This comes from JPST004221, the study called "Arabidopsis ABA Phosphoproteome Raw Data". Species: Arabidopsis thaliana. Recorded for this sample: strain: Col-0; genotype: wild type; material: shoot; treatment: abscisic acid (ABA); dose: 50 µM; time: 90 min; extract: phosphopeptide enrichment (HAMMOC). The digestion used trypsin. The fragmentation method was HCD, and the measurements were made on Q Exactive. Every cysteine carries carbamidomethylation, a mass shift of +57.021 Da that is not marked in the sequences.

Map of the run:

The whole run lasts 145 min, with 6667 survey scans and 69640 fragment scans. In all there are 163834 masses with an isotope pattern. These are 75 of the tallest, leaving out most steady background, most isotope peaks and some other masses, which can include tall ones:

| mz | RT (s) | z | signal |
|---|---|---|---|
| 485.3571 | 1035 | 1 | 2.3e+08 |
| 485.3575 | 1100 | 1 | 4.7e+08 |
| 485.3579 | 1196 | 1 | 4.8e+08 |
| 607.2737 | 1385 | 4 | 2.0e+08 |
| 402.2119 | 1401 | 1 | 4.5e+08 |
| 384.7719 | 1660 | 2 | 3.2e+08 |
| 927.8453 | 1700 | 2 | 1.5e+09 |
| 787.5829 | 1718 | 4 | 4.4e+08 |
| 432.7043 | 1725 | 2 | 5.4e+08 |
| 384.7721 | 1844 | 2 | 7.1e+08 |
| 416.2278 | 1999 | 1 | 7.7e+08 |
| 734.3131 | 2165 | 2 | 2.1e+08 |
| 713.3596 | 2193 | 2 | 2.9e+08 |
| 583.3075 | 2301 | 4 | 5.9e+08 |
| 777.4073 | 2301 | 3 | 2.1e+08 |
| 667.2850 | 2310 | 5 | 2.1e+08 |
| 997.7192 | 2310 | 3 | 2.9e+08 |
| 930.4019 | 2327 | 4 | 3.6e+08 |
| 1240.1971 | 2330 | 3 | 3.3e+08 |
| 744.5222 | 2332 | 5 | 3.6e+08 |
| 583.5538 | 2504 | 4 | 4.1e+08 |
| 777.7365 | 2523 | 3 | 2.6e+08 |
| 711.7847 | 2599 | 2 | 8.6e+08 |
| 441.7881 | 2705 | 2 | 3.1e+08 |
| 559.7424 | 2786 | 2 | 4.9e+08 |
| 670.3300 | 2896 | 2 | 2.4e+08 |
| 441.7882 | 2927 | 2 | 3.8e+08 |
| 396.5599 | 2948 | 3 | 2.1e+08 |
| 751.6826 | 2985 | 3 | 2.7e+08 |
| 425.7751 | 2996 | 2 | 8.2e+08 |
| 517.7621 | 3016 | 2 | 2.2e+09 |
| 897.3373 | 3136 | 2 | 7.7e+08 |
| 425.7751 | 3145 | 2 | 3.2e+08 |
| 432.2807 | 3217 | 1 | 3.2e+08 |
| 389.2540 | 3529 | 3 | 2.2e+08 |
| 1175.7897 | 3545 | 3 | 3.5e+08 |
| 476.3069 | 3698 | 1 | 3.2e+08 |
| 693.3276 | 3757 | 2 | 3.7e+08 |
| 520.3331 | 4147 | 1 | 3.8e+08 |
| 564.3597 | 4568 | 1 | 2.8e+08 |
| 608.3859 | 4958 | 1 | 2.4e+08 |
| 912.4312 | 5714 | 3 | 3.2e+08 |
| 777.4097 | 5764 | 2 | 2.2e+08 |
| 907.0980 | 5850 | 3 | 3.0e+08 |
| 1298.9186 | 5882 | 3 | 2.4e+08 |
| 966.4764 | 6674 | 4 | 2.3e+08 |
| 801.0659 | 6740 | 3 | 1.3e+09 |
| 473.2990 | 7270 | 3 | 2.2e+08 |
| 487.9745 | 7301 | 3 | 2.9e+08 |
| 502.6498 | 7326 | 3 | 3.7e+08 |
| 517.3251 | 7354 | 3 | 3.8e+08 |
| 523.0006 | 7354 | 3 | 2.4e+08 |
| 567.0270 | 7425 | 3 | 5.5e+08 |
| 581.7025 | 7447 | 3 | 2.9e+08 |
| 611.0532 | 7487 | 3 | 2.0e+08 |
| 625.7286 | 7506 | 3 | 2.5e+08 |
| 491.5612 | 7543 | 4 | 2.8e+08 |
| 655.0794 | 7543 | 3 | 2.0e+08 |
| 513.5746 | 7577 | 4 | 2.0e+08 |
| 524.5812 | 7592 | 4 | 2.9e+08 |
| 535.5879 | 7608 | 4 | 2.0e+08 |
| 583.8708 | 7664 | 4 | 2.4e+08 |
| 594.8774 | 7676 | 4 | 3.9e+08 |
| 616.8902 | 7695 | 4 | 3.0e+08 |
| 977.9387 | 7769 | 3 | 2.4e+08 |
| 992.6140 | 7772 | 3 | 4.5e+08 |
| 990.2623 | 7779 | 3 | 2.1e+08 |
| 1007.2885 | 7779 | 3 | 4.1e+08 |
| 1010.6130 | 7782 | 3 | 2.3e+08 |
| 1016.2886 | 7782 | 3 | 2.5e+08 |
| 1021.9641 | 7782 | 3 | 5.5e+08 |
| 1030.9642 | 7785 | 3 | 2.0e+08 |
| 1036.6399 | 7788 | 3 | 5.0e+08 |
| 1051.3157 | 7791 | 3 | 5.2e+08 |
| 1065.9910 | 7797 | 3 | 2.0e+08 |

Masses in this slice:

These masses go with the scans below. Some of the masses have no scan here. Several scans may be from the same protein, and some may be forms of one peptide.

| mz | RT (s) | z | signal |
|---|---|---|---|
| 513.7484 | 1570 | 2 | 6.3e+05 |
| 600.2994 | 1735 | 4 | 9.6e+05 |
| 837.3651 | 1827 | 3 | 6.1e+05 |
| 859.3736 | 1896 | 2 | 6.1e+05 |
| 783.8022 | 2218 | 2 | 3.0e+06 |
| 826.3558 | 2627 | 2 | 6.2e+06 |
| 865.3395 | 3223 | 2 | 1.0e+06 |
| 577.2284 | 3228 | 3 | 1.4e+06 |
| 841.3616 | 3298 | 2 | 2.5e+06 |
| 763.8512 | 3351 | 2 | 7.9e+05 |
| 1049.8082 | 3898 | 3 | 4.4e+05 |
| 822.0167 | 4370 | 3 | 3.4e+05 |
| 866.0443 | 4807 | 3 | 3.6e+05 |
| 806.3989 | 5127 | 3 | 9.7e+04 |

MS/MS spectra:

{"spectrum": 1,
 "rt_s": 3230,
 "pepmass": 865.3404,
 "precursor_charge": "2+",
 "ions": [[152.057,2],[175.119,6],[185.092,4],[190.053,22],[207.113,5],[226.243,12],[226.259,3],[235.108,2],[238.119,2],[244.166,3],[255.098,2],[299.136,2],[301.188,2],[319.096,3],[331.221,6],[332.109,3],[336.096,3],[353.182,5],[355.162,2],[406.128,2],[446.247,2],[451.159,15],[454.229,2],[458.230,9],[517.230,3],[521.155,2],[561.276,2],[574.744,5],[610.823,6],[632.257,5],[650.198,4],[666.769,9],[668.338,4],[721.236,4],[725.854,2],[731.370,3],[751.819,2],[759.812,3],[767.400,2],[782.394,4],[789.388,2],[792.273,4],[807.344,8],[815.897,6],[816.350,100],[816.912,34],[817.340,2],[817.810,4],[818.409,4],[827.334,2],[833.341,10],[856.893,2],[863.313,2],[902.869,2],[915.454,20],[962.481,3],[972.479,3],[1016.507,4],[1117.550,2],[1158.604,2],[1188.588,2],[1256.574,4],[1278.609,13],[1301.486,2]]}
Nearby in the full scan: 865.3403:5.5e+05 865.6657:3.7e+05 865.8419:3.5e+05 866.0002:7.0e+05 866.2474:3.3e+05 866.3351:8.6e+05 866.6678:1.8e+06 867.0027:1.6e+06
Annotation:
175.119  y1
331.221  y2
446.247  y3
561.276  y4
789.388  y6
517.230  y8^2
574.744  y9^2
632.257  y10^2
666.769  y11-H3PO4^2
759.812  y12-H3PO4^2
1301.486  b11-H3PO4
816.350  prec-H3PO4^2
Proposed sequence: IWS[Phospho]DDEDIDDDRR
Chance of being right: 0.99

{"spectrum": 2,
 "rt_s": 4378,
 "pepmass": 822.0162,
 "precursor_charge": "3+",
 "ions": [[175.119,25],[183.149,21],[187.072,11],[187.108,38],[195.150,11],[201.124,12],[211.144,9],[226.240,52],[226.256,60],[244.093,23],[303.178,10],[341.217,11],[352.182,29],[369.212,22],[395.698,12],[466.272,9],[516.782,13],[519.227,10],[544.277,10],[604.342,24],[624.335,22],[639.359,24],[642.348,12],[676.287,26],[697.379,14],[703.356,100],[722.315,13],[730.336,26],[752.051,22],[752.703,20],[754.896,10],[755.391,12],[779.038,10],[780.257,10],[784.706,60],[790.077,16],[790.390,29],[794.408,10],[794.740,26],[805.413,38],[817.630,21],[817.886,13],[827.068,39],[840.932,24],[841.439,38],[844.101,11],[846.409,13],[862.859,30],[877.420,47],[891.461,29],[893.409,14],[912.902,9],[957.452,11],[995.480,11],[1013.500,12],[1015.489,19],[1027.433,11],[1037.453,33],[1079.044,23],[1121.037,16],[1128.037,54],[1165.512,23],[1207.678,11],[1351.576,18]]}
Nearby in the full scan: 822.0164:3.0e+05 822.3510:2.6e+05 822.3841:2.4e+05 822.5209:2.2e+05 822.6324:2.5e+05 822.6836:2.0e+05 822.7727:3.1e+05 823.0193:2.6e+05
Annotation:
175.119  y1
303.178  y2
703.356  y6
352.182  y6^2
790.390  y7
395.698  y7^2
877.420  y8
1037.453  y9
519.227  y9^2
1165.512  y11
1351.576  y13
676.287  y13^2
862.859  y17^2
187.108  b2
639.359  y6-CH4SO
369.212  b4-H2O
642.348  b7-H3PO4
722.315  b7-H2O
1015.489  b11-H3PO4
244.093  internal GEG
Proposed sequence: SVSLS[Phospho]SVGCGVGEGACSSPGM[Oxidation]VQR
Chance of being right: 0.45
Other possibilities: SVS[Phospho]LSSVGCGVGEGACSSPGM[Oxidation]VQR [0.30]; SVSLSS[Phospho]VGCGVGEGACSSPGM[Oxidation]VQR [0.10]; anything else [0.15]
The fragments leave the site open.

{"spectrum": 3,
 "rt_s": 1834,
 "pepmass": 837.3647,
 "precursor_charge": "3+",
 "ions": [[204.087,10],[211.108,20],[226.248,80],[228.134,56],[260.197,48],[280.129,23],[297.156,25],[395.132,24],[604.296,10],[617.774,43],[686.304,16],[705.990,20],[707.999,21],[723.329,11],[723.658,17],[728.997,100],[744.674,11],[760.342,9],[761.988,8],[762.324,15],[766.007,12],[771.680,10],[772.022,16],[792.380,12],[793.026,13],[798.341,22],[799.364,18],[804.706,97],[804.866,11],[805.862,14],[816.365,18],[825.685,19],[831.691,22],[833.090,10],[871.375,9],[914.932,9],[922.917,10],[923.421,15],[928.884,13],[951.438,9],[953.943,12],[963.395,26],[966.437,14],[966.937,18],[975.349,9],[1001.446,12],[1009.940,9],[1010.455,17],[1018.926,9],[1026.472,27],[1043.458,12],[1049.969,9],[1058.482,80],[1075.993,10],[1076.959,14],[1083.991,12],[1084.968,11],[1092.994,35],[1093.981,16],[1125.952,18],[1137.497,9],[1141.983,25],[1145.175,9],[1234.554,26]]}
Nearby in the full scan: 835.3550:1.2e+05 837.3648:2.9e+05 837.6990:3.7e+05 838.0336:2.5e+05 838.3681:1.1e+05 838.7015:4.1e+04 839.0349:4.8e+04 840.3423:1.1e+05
Annotation:
260.197  y2
604.296  y5
1137.497  y10
1234.554  y11
617.774  y11^2
686.304  y12^2
792.380  y14^2
922.917  y16^2
966.437  y17^2
1009.940  y18^2
1058.482  y19^2
705.990  y19^3
1141.983  y20^2
228.134  b2
395.132  b3
1125.952  b20^2
1001.446  y18-NH3^2
1049.969  y19-NH3^2
1092.994  y20-H3PO4^2
211.108  b2-NH3
297.156  b3-H3PO4
1076.959  b20-H3PO4^2
804.706  prec-H3PO4^3
831.691  prec-NH3^3
923.421  y16^2 M+1
966.937  y17^2 M+1
Proposed sequence: VQS[Phospho]PSSNM[Oxidation]VIHPHHSGDNDDIK
Chance of being right: 0.99

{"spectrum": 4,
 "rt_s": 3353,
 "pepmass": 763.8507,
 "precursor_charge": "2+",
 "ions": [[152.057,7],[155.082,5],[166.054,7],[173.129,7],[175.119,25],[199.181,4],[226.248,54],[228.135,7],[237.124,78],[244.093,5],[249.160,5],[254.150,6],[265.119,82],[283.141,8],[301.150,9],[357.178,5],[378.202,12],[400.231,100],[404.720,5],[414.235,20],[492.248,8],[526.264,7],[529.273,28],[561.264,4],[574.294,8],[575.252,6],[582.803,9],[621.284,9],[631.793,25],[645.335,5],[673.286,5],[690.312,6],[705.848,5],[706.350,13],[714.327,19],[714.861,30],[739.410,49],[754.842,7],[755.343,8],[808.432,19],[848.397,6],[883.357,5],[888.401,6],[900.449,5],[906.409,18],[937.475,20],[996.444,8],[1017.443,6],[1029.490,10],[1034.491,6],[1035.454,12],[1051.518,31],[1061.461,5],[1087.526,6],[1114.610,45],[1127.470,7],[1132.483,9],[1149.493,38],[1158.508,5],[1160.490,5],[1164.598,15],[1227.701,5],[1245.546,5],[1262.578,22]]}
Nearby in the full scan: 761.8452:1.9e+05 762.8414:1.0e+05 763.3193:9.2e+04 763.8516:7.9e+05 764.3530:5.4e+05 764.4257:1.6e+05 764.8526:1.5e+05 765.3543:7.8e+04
Annotation:
175.119  y1
400.231  y3
529.273  y4
739.410  y6
906.409  y7
1035.454  y8
1149.493  y9
575.252  y9^2
1262.578  y10
631.793  y10^2
265.119  b2
378.202  b3
492.248  b4
621.284  b5
1127.470  b9
808.432  y7-H3PO4
888.401  y7-H2O
404.720  y7-H3PO4^2
937.475  y8-H3PO4
1017.443  y8-H2O
1051.518  y9-H3PO4
526.264  y9-H3PO4^2
1164.598  y10-H3PO4
1245.546  y10-NH3
582.803  y10-H3PO4^2
690.312  b6-H3PO4
900.449  b8-H3PO4
1029.490  b9-H3PO4
237.124  a2
714.861  prec-H3PO4^2
754.842  prec-H2O^2
228.135  internal IN
244.093  internal NE
357.178  internal INE
755.343  prec-H2O^2 M+1
Proposed sequence: TYINES[Phospho]PIEPQR
Chance of being right: 0.99

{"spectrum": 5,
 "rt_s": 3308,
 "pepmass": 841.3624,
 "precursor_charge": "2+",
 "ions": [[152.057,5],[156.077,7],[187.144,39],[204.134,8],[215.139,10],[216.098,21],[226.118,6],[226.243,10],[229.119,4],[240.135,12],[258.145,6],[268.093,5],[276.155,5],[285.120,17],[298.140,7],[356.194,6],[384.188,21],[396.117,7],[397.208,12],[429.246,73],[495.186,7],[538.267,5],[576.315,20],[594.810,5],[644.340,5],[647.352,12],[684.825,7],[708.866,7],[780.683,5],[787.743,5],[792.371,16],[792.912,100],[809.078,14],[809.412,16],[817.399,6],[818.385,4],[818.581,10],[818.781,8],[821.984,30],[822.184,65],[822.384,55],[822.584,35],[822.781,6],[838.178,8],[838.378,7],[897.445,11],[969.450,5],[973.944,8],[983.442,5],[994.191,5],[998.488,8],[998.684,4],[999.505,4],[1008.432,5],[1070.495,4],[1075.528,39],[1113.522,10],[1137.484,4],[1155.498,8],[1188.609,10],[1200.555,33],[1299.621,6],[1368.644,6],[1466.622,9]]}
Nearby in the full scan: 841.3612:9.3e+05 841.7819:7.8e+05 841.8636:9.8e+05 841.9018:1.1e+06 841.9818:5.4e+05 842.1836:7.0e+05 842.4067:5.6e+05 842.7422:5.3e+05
Annotation:
204.134  y2
429.246  y4
576.315  y5
647.352  y6
897.445  y8
998.488  y9
1113.522  y10
1200.555  y11
1299.621  y12
1466.622  y13
216.098  b2
1368.644  y13-H3PO4
684.825  y13-H3PO4^2
285.120  b3-H3PO4
384.188  b4-H3PO4
1008.432  b10-H3PO4
1155.498  b11-H3PO4
792.371  prec-H3PO4^2
Proposed sequence: SQS[Phospho]VSDTSYAFPQGK
Chance of being right: 0.99

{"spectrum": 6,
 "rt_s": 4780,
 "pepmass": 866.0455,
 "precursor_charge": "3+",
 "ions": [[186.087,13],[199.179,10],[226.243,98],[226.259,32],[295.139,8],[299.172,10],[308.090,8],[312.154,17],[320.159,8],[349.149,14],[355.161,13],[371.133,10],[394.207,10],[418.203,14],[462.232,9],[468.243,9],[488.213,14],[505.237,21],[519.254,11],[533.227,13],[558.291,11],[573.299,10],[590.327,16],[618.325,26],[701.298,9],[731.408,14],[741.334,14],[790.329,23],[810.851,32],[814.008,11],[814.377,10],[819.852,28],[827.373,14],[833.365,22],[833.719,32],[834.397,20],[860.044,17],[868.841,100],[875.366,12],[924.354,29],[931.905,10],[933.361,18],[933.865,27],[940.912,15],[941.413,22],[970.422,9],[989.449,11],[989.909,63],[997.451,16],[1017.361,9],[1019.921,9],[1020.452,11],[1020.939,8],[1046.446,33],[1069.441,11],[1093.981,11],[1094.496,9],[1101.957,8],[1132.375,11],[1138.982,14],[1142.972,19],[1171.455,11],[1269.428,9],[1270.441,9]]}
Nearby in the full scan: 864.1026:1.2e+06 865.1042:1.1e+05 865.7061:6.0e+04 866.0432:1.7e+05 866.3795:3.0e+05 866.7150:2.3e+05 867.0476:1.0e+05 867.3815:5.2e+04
Annotation:
418.203  y3
533.227  y4
1017.361  y8
1132.375  y9
1269.428  y10
868.841  y14^2
933.361  y15^2
989.909  y16^2
1046.446  y17^2
1138.982  y19^2
814.008  y20^3
320.159  b3
505.237  b5
618.325  b6
731.408  b7
790.329  y7-H3PO4
1171.455  y10-H3PO4
819.852  y14-H3PO4^2
924.354  y15-H2O^2
940.912  y16-H3PO4^2
997.451  y17-H3PO4^2
1101.957  y18-NH3^2
488.213  b5-NH3
590.327  a6
860.044  prec-H2O^3
186.087  internal GQ
299.172  internal GQI
349.149  internal YGQ
355.161  internal PEQ
462.232  internal YGQI
468.243  internal PEQI
933.865  y15^2 M+1
941.413  y16-H3PO4^2 M+1
1270.441  y10 M+1
Proposed sequence: VGYGQILEPEQIHDES[Phospho]STDNER
Chance of being right: 0.50
Other possibilities: VGYGQILEPEQIHDESS[Phospho]TDNER [0.40]; VGYGQILEPEQIHDESST[Phospho]DNER [0.10]
The fragments leave the site open.

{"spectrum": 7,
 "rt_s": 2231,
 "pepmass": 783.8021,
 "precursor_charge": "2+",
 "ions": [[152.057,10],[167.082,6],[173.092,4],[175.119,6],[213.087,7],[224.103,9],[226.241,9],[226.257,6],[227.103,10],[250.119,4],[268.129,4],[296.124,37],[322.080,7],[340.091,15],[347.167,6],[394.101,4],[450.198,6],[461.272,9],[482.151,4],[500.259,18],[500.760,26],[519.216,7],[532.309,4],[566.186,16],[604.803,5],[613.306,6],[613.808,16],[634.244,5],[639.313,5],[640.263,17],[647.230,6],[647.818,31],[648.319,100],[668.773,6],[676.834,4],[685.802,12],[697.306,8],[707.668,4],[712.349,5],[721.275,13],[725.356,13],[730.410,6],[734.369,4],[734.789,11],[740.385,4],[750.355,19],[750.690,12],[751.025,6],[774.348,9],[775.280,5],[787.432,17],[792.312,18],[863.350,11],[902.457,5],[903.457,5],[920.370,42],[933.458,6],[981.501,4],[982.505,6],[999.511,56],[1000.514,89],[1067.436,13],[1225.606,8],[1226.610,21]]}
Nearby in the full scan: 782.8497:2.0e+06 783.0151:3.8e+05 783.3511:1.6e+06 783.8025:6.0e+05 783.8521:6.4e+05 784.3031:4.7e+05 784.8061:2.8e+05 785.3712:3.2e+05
Annotation:
175.119  y1
347.167  y3
519.216  y5
634.244  y6
721.275  y7
792.312  y8
863.350  y9
920.370  y10
1067.436  y11
640.263  y13^2
668.773  y14^2
647.230  b6
482.151  b5-H2O
Proposed sequence: DDGPDFGAASDGDGDR
Chance of being right: 0.99

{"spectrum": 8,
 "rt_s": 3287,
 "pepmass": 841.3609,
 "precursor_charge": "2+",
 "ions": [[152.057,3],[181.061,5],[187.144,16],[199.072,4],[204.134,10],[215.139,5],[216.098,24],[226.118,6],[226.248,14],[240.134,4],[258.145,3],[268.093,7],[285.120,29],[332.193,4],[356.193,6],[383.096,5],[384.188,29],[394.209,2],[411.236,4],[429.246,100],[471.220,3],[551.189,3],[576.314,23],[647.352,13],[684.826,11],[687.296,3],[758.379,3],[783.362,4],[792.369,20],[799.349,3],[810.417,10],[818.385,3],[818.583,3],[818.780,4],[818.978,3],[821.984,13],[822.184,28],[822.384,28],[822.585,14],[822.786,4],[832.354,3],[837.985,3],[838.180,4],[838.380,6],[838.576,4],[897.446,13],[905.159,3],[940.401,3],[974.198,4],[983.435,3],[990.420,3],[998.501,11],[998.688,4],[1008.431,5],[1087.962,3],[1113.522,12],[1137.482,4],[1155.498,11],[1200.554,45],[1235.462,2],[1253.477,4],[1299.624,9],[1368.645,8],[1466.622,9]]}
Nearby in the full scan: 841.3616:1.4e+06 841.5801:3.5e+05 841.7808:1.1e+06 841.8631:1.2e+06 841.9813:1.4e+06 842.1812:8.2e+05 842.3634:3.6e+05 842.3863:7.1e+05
The same precursor as scan 5 and at about the same time. Shared peaks include that scan's y5, y6, y8, y9, y10, y11, y12 and y13.
Annotation:
204.134  y2
332.193  y3
429.246  y4
576.314  y5
647.352  y6
810.417  y7
897.446  y8
998.501  y9
1113.522  y10
1200.554  y11
1299.624  y12
1466.622  y13
216.098  b2
383.096  b3
1253.477  b11
411.236  y4-H2O
1368.645  y13-H3PO4
684.826  y13-H3PO4^2
199.072  b2-NH3
285.120  b3-H3PO4
384.188  b4-H3PO4
471.220  b5-H3PO4
551.189  b5-H2O
687.296  b7-H3PO4
1008.431  b10-H3PO4
1155.498  b11-H3PO4
1235.462  b11-H2O
792.369  prec-H3PO4^2
832.354  prec-H2O^2
226.118  internal PQ
Proposed sequence: SQS[Phospho]VSDTSYAFPQGK
Chance of being right: 0.99

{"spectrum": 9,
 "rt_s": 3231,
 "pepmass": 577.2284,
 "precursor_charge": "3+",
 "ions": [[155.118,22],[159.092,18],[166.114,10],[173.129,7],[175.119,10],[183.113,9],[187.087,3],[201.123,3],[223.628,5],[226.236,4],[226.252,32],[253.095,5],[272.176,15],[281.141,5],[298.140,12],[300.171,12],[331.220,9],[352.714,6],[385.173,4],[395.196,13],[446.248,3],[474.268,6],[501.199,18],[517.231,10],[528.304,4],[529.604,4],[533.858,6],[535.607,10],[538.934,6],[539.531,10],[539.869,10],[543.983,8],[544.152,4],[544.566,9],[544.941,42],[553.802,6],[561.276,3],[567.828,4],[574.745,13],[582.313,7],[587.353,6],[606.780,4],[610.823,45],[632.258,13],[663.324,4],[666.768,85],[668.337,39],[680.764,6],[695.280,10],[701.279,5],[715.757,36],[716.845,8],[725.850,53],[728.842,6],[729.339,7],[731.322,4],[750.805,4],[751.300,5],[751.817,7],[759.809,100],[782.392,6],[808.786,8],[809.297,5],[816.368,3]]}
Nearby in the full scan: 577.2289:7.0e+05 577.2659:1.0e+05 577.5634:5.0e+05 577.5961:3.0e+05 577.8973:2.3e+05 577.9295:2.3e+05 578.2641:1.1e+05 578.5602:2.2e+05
The same neutral mass as scan 1, at another charge and at about the same time. The peaks in common include scan 1's y1, y2, y3, y4, y8^2, y9^2 and y10^2.
Annotation:
175.119  y1
331.220  y2
166.114  y2^2
446.248  y3
223.628  y3^2
561.276  y4
281.141  y4^2
395.196  y6^2
517.231  y8^2
574.745  y9^2
632.258  y10^2
715.757  y11^2
539.531  y12^3
300.171  b2
666.768  y11-H3PO4^2
759.809  y12-H3PO4^2
272.176  a2
544.566  prec-H3PO4^3
159.092  imm W
539.869  y12^3 M+1
Proposed sequence: IWS[Phospho]DDEDIDDDRR
Chance of being right: 0.99

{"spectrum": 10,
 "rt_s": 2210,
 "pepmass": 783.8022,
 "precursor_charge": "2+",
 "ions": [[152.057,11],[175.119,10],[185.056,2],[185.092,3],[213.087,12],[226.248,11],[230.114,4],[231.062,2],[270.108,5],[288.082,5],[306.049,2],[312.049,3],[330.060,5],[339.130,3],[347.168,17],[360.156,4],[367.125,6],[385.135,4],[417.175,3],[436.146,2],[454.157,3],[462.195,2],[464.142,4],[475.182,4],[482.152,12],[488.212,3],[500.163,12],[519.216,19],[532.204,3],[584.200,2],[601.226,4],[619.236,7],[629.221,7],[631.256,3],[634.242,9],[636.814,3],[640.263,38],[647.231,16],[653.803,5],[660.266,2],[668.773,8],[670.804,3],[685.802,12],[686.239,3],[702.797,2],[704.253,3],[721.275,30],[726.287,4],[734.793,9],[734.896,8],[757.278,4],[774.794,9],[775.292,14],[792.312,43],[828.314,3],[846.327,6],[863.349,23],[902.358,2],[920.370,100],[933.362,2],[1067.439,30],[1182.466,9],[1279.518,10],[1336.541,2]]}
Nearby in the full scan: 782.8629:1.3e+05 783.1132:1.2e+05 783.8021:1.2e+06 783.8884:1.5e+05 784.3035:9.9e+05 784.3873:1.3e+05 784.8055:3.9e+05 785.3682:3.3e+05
Same precursor as scan 7 and at about the same time. Shared peaks include scan 7's y6, y7, y8, y9, y10, y11, y13^2 and y14^2.
Annotation:
175.119  y1
347.168  y3
462.195  y4
519.216  y5
634.242  y6
721.275  y7
792.312  y8
863.349  y9
920.370  y10
1067.439  y11
1182.466  y12
1279.518  y13
640.263  y13^2
1336.541  y14
668.773  y14^2
726.287  y15^2
231.062  b2
288.082  b3
385.135  b4
500.163  b5
647.231  b6
704.253  b7
775.292  b8
846.327  b9
933.362  b10
902.358  y10-H2O
631.256  y13-H2O^2
660.266  y14-NH3^2
367.125  b4-H2O
482.152  b5-H2O
629.221  b6-H2O
686.239  b7-H2O
757.278  b8-H2O
828.314  b9-H2O
619.236  a6
774.794  prec-H2O^2
185.092  internal PD-CO
213.087  internal PD
230.114  internal AAS
270.108  internal DGP
360.156  internal PDF
417.175  internal GPDF
488.212  internal PDFGA
Proposed sequence: DDGPDFGAASDGDGDR
Chance of being right: 0.99

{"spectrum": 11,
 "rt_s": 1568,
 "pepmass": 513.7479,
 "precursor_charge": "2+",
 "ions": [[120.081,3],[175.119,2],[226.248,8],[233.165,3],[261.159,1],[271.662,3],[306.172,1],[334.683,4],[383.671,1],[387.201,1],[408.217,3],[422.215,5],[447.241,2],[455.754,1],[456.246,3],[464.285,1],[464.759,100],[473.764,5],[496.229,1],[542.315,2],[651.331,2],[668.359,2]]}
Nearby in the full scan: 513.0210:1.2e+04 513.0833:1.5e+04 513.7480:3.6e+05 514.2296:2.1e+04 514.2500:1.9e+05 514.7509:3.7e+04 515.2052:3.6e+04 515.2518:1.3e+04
Annotation:
175.119  y1
542.315  y4
271.662  y4^2
383.671  y6^2
261.159  b2
306.172  y5-H3PO4^2
668.359  y6-H3PO4
334.683  y6-H3PO4^2
408.217  y7-H3PO4^2
387.201  b4-H3PO4
233.165  a2
464.759  prec-H3PO4^2
120.081  imm F
Proposed sequence: LFGS[Phospho]PNRR
Chance of being right: 0.90

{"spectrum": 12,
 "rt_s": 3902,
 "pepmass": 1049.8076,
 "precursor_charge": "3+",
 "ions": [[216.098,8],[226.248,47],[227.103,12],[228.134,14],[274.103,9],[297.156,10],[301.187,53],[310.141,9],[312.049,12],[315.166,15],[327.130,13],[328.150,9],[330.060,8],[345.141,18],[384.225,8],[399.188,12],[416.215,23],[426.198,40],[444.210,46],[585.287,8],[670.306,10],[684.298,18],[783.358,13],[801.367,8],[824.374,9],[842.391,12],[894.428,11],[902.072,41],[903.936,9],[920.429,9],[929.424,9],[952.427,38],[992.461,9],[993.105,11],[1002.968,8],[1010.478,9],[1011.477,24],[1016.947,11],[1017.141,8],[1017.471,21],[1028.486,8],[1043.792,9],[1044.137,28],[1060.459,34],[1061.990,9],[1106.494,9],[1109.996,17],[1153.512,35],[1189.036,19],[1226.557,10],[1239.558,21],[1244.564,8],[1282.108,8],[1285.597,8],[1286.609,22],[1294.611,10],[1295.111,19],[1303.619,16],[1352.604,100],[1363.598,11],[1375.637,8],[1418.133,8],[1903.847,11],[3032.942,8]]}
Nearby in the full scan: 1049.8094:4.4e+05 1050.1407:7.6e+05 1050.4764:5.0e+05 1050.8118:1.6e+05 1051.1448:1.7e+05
Annotation:
301.187  y3
684.298  y6
783.358  y7
920.429  y8
1106.494  y10
1363.598  y12
1903.847  y17
952.427  y17^2
1016.947  y18^2
1060.459  y19^2
1109.996  y20^2
1153.512  y21^2
1189.036  y22^2
1239.558  y23^2
1352.604  y25^2
993.105  y28^3
228.134  b3
315.166  b4
444.210  b5
670.306  b7
842.391  b9
929.424  b10
1028.486  b11
1244.564  b13
384.225  y4-H3PO4
1011.477  y19-H3PO4^2
1303.619  y25-H3PO4^2
297.156  b4-H2O
426.198  b5-H2O
824.374  b9-H2O
1010.478  b11-H2O
1226.557  b13-H2O
416.215  a5
1017.141  prec-H3PO4^3
1044.137  prec-NH3^3
216.098  internal AGS
227.103  internal EP
274.103  internal GSE
310.141  internal PET-H2O
327.130  internal TEN-H2O
328.150  internal PET
345.141  internal TEN
399.188  internal PETA
585.287  internal PETASV
1017.471  prec-H3PO4^3 M+1
Proposed sequence: VAGSEPETASVSEPTENVEQDAHVTTT[Phospho]PGK
Chance of being right: 0.90
Other possibilities: VAGSEPETASVSEPTENVEQDAHVT[Phospho]TTPGK [0.05]
The fragments leave the site open.

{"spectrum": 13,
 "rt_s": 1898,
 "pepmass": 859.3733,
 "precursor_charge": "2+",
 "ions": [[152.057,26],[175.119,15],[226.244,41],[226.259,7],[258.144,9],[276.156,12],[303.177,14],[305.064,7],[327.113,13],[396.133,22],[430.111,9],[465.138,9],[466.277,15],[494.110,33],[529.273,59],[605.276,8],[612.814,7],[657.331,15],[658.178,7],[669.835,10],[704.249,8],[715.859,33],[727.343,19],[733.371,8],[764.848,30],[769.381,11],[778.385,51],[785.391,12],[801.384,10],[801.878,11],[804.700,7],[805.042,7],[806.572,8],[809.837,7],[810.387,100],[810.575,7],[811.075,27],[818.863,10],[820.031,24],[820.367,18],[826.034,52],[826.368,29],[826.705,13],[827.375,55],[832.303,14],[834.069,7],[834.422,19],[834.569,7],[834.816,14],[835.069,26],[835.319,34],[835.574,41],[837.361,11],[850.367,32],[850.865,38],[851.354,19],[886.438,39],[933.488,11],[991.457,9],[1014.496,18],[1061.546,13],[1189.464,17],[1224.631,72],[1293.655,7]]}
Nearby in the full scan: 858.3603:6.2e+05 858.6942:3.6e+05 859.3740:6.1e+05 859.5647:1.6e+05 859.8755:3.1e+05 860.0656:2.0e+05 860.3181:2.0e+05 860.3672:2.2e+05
Annotation:
175.119  y1
303.177  y2
529.273  y4
657.331  y5
785.391  y6
886.438  y7
1014.496  y8
1224.631  y10
612.814  y10^2
764.848  y12^2
327.113  b2
494.110  b3
704.249  b5
832.303  b6
1189.464  b9
1293.655  y11-H3PO4
715.859  y12-H3PO4^2
396.133  b3-H3PO4
430.111  b3-CH4SO
810.387  prec-H3PO4^2
827.375  prec-CH4SO^2
850.367  prec-H2O^2
850.865  prec-NH3^2
305.064  internal HS[Phospho]
Proposed sequence: [Acetyl]-M[Oxidation]HS[Phospho]PLQTQQPEQR
Chance of being right: 0.99

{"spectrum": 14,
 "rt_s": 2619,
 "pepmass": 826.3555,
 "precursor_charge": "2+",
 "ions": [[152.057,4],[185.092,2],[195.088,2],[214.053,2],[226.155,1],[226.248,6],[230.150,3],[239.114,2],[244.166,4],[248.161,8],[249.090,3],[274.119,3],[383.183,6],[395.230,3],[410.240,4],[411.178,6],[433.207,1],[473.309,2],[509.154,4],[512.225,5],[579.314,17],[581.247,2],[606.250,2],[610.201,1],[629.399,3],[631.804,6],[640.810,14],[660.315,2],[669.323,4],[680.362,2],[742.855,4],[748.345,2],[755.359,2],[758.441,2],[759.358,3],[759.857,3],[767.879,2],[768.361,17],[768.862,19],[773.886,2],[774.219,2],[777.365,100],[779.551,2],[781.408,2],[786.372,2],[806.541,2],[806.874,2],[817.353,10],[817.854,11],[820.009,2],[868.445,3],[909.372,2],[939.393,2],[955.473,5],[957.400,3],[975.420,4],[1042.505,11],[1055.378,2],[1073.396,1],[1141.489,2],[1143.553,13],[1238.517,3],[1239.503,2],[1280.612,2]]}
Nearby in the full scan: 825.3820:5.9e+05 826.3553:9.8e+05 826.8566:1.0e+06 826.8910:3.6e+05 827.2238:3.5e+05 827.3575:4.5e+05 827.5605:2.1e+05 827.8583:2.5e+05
Annotation:
248.161  y2
395.230  y3
579.314  y5
680.362  y6
781.408  y7
868.445  y8
955.473  y9
1042.505  y10
1143.553  y11
1280.612  y12
640.810  y12^2
669.323  y13^2
742.855  y14^2
509.154  b4
610.201  b5
1073.396  b10
230.150  y2-H2O
631.804  y12-H2O^2
660.315  y13-H2O^2
274.119  b3-H3PO4
411.178  b4-H3PO4
512.225  b5-H3PO4
975.420  b10-H3PO4
1055.378  b10-H2O
777.365  prec-H3PO4^2
817.353  prec-H2O^2
185.092  internal PS
195.088  internal GH
239.114  internal HT
433.207  internal TPSF
817.854  prec-H2O^2 M+1
Proposed sequence: S[Phospho]FGHTSSSTTPSFTK
Chance of being right: 0.99

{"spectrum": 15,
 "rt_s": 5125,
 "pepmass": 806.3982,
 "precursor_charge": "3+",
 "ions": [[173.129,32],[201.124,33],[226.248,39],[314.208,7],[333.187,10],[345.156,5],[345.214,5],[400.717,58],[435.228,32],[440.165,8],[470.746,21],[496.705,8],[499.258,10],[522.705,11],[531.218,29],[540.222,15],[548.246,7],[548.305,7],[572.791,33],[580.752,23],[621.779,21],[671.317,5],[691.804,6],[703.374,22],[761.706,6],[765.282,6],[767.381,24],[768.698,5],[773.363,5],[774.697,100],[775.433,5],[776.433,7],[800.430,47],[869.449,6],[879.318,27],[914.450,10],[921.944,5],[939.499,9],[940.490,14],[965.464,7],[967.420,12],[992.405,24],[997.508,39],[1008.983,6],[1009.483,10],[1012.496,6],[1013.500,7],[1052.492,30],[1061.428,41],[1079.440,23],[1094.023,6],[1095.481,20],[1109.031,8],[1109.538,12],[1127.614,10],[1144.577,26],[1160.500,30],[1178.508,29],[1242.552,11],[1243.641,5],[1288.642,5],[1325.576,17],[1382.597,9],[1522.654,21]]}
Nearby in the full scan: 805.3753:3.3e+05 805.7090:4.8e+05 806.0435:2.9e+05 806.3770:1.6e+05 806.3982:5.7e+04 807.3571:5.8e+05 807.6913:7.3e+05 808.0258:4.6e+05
Annotation:
345.214  y3
921.944  y16^2
965.464  y17^2
1008.983  y18^2
1052.492  y19^2
1109.031  y20^2
201.124  b2
314.208  b3
173.129  a2
1009.483  y18^2 M+1
1109.538  y20^2 M+1
Proposed sequence: SLISSSSSGFRTPPPY[Phospho]LNTPTK
Chance of being right: 0.35
Other possibilities: SLISSSSSGFRT[Phospho]PPPYLNTPTK [0.15]; SLISSSSSGFRTPPPYLNT[Phospho]PTK [0.15]; SLISSSS[Phospho]SGFRTPPPYLNTPTK [0.10]; anything else [0.25]
The fragments leave the site open.

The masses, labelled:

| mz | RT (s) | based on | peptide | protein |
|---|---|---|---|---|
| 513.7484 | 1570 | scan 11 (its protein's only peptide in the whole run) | LFGS[Phospho]PNRR | CDKD-2 (rests on one peptide) |
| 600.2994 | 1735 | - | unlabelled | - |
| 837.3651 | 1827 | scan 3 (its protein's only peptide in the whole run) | VQS[Phospho]PSSNM[Oxidation]VIHPHHSGDNDDIK | TMK3 (rests on one peptide) |
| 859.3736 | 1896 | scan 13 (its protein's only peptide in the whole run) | [Acetyl]-M[Oxidation]HS[Phospho]PLQTQQPEQR | ICME (rests on one peptide) |
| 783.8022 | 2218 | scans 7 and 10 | DDGPDFGAASDGDGDR | PGMP (or a close relative) |
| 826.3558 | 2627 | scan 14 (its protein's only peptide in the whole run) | S[Phospho]FGHTSSSTTPSFTK | SAUR-like auxin-responsive protein family (A0A178UEA1) (rests on one peptide) |
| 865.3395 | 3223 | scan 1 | IWS[Phospho]DDEDIDDDRR | At1g69160 |
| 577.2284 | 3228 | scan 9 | IWS[Phospho]DDEDIDDDRR | At1g69160 |
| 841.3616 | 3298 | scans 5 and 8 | SQS[Phospho]VSDTSYAFPQGK | F18A5.20 |
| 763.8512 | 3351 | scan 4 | TYINES[Phospho]PIEPQR | DDL |
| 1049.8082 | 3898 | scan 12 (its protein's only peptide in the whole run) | VAGSEPETASVSEPTENVEQDAHVTTT[Phospho]PGK (site uncertain) | MSBP1 (rests on one peptide) |
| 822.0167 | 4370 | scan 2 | SVSLS[Phospho]SVGCGVGEGACSSPGM[Oxidation]VQR (site uncertain) | F18A5.20 |
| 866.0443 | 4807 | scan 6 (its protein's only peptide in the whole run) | VGYGQILEPEQIHDES[Phospho]STDNER (site uncertain) | MAMYB (rests on one peptide) |
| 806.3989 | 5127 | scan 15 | SLISSSSSGFRTPPPY[Phospho]LNTPTK (only a guess) | At1g69160, if the peptide is right |

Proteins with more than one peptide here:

- Scans 2, 5 and 8: 2 peptides of Uncharacterized protein AT4g13630 (F18A5.20, Q9SVP9). These scans cover residues 209-232 and 471-485 of its 581 residues.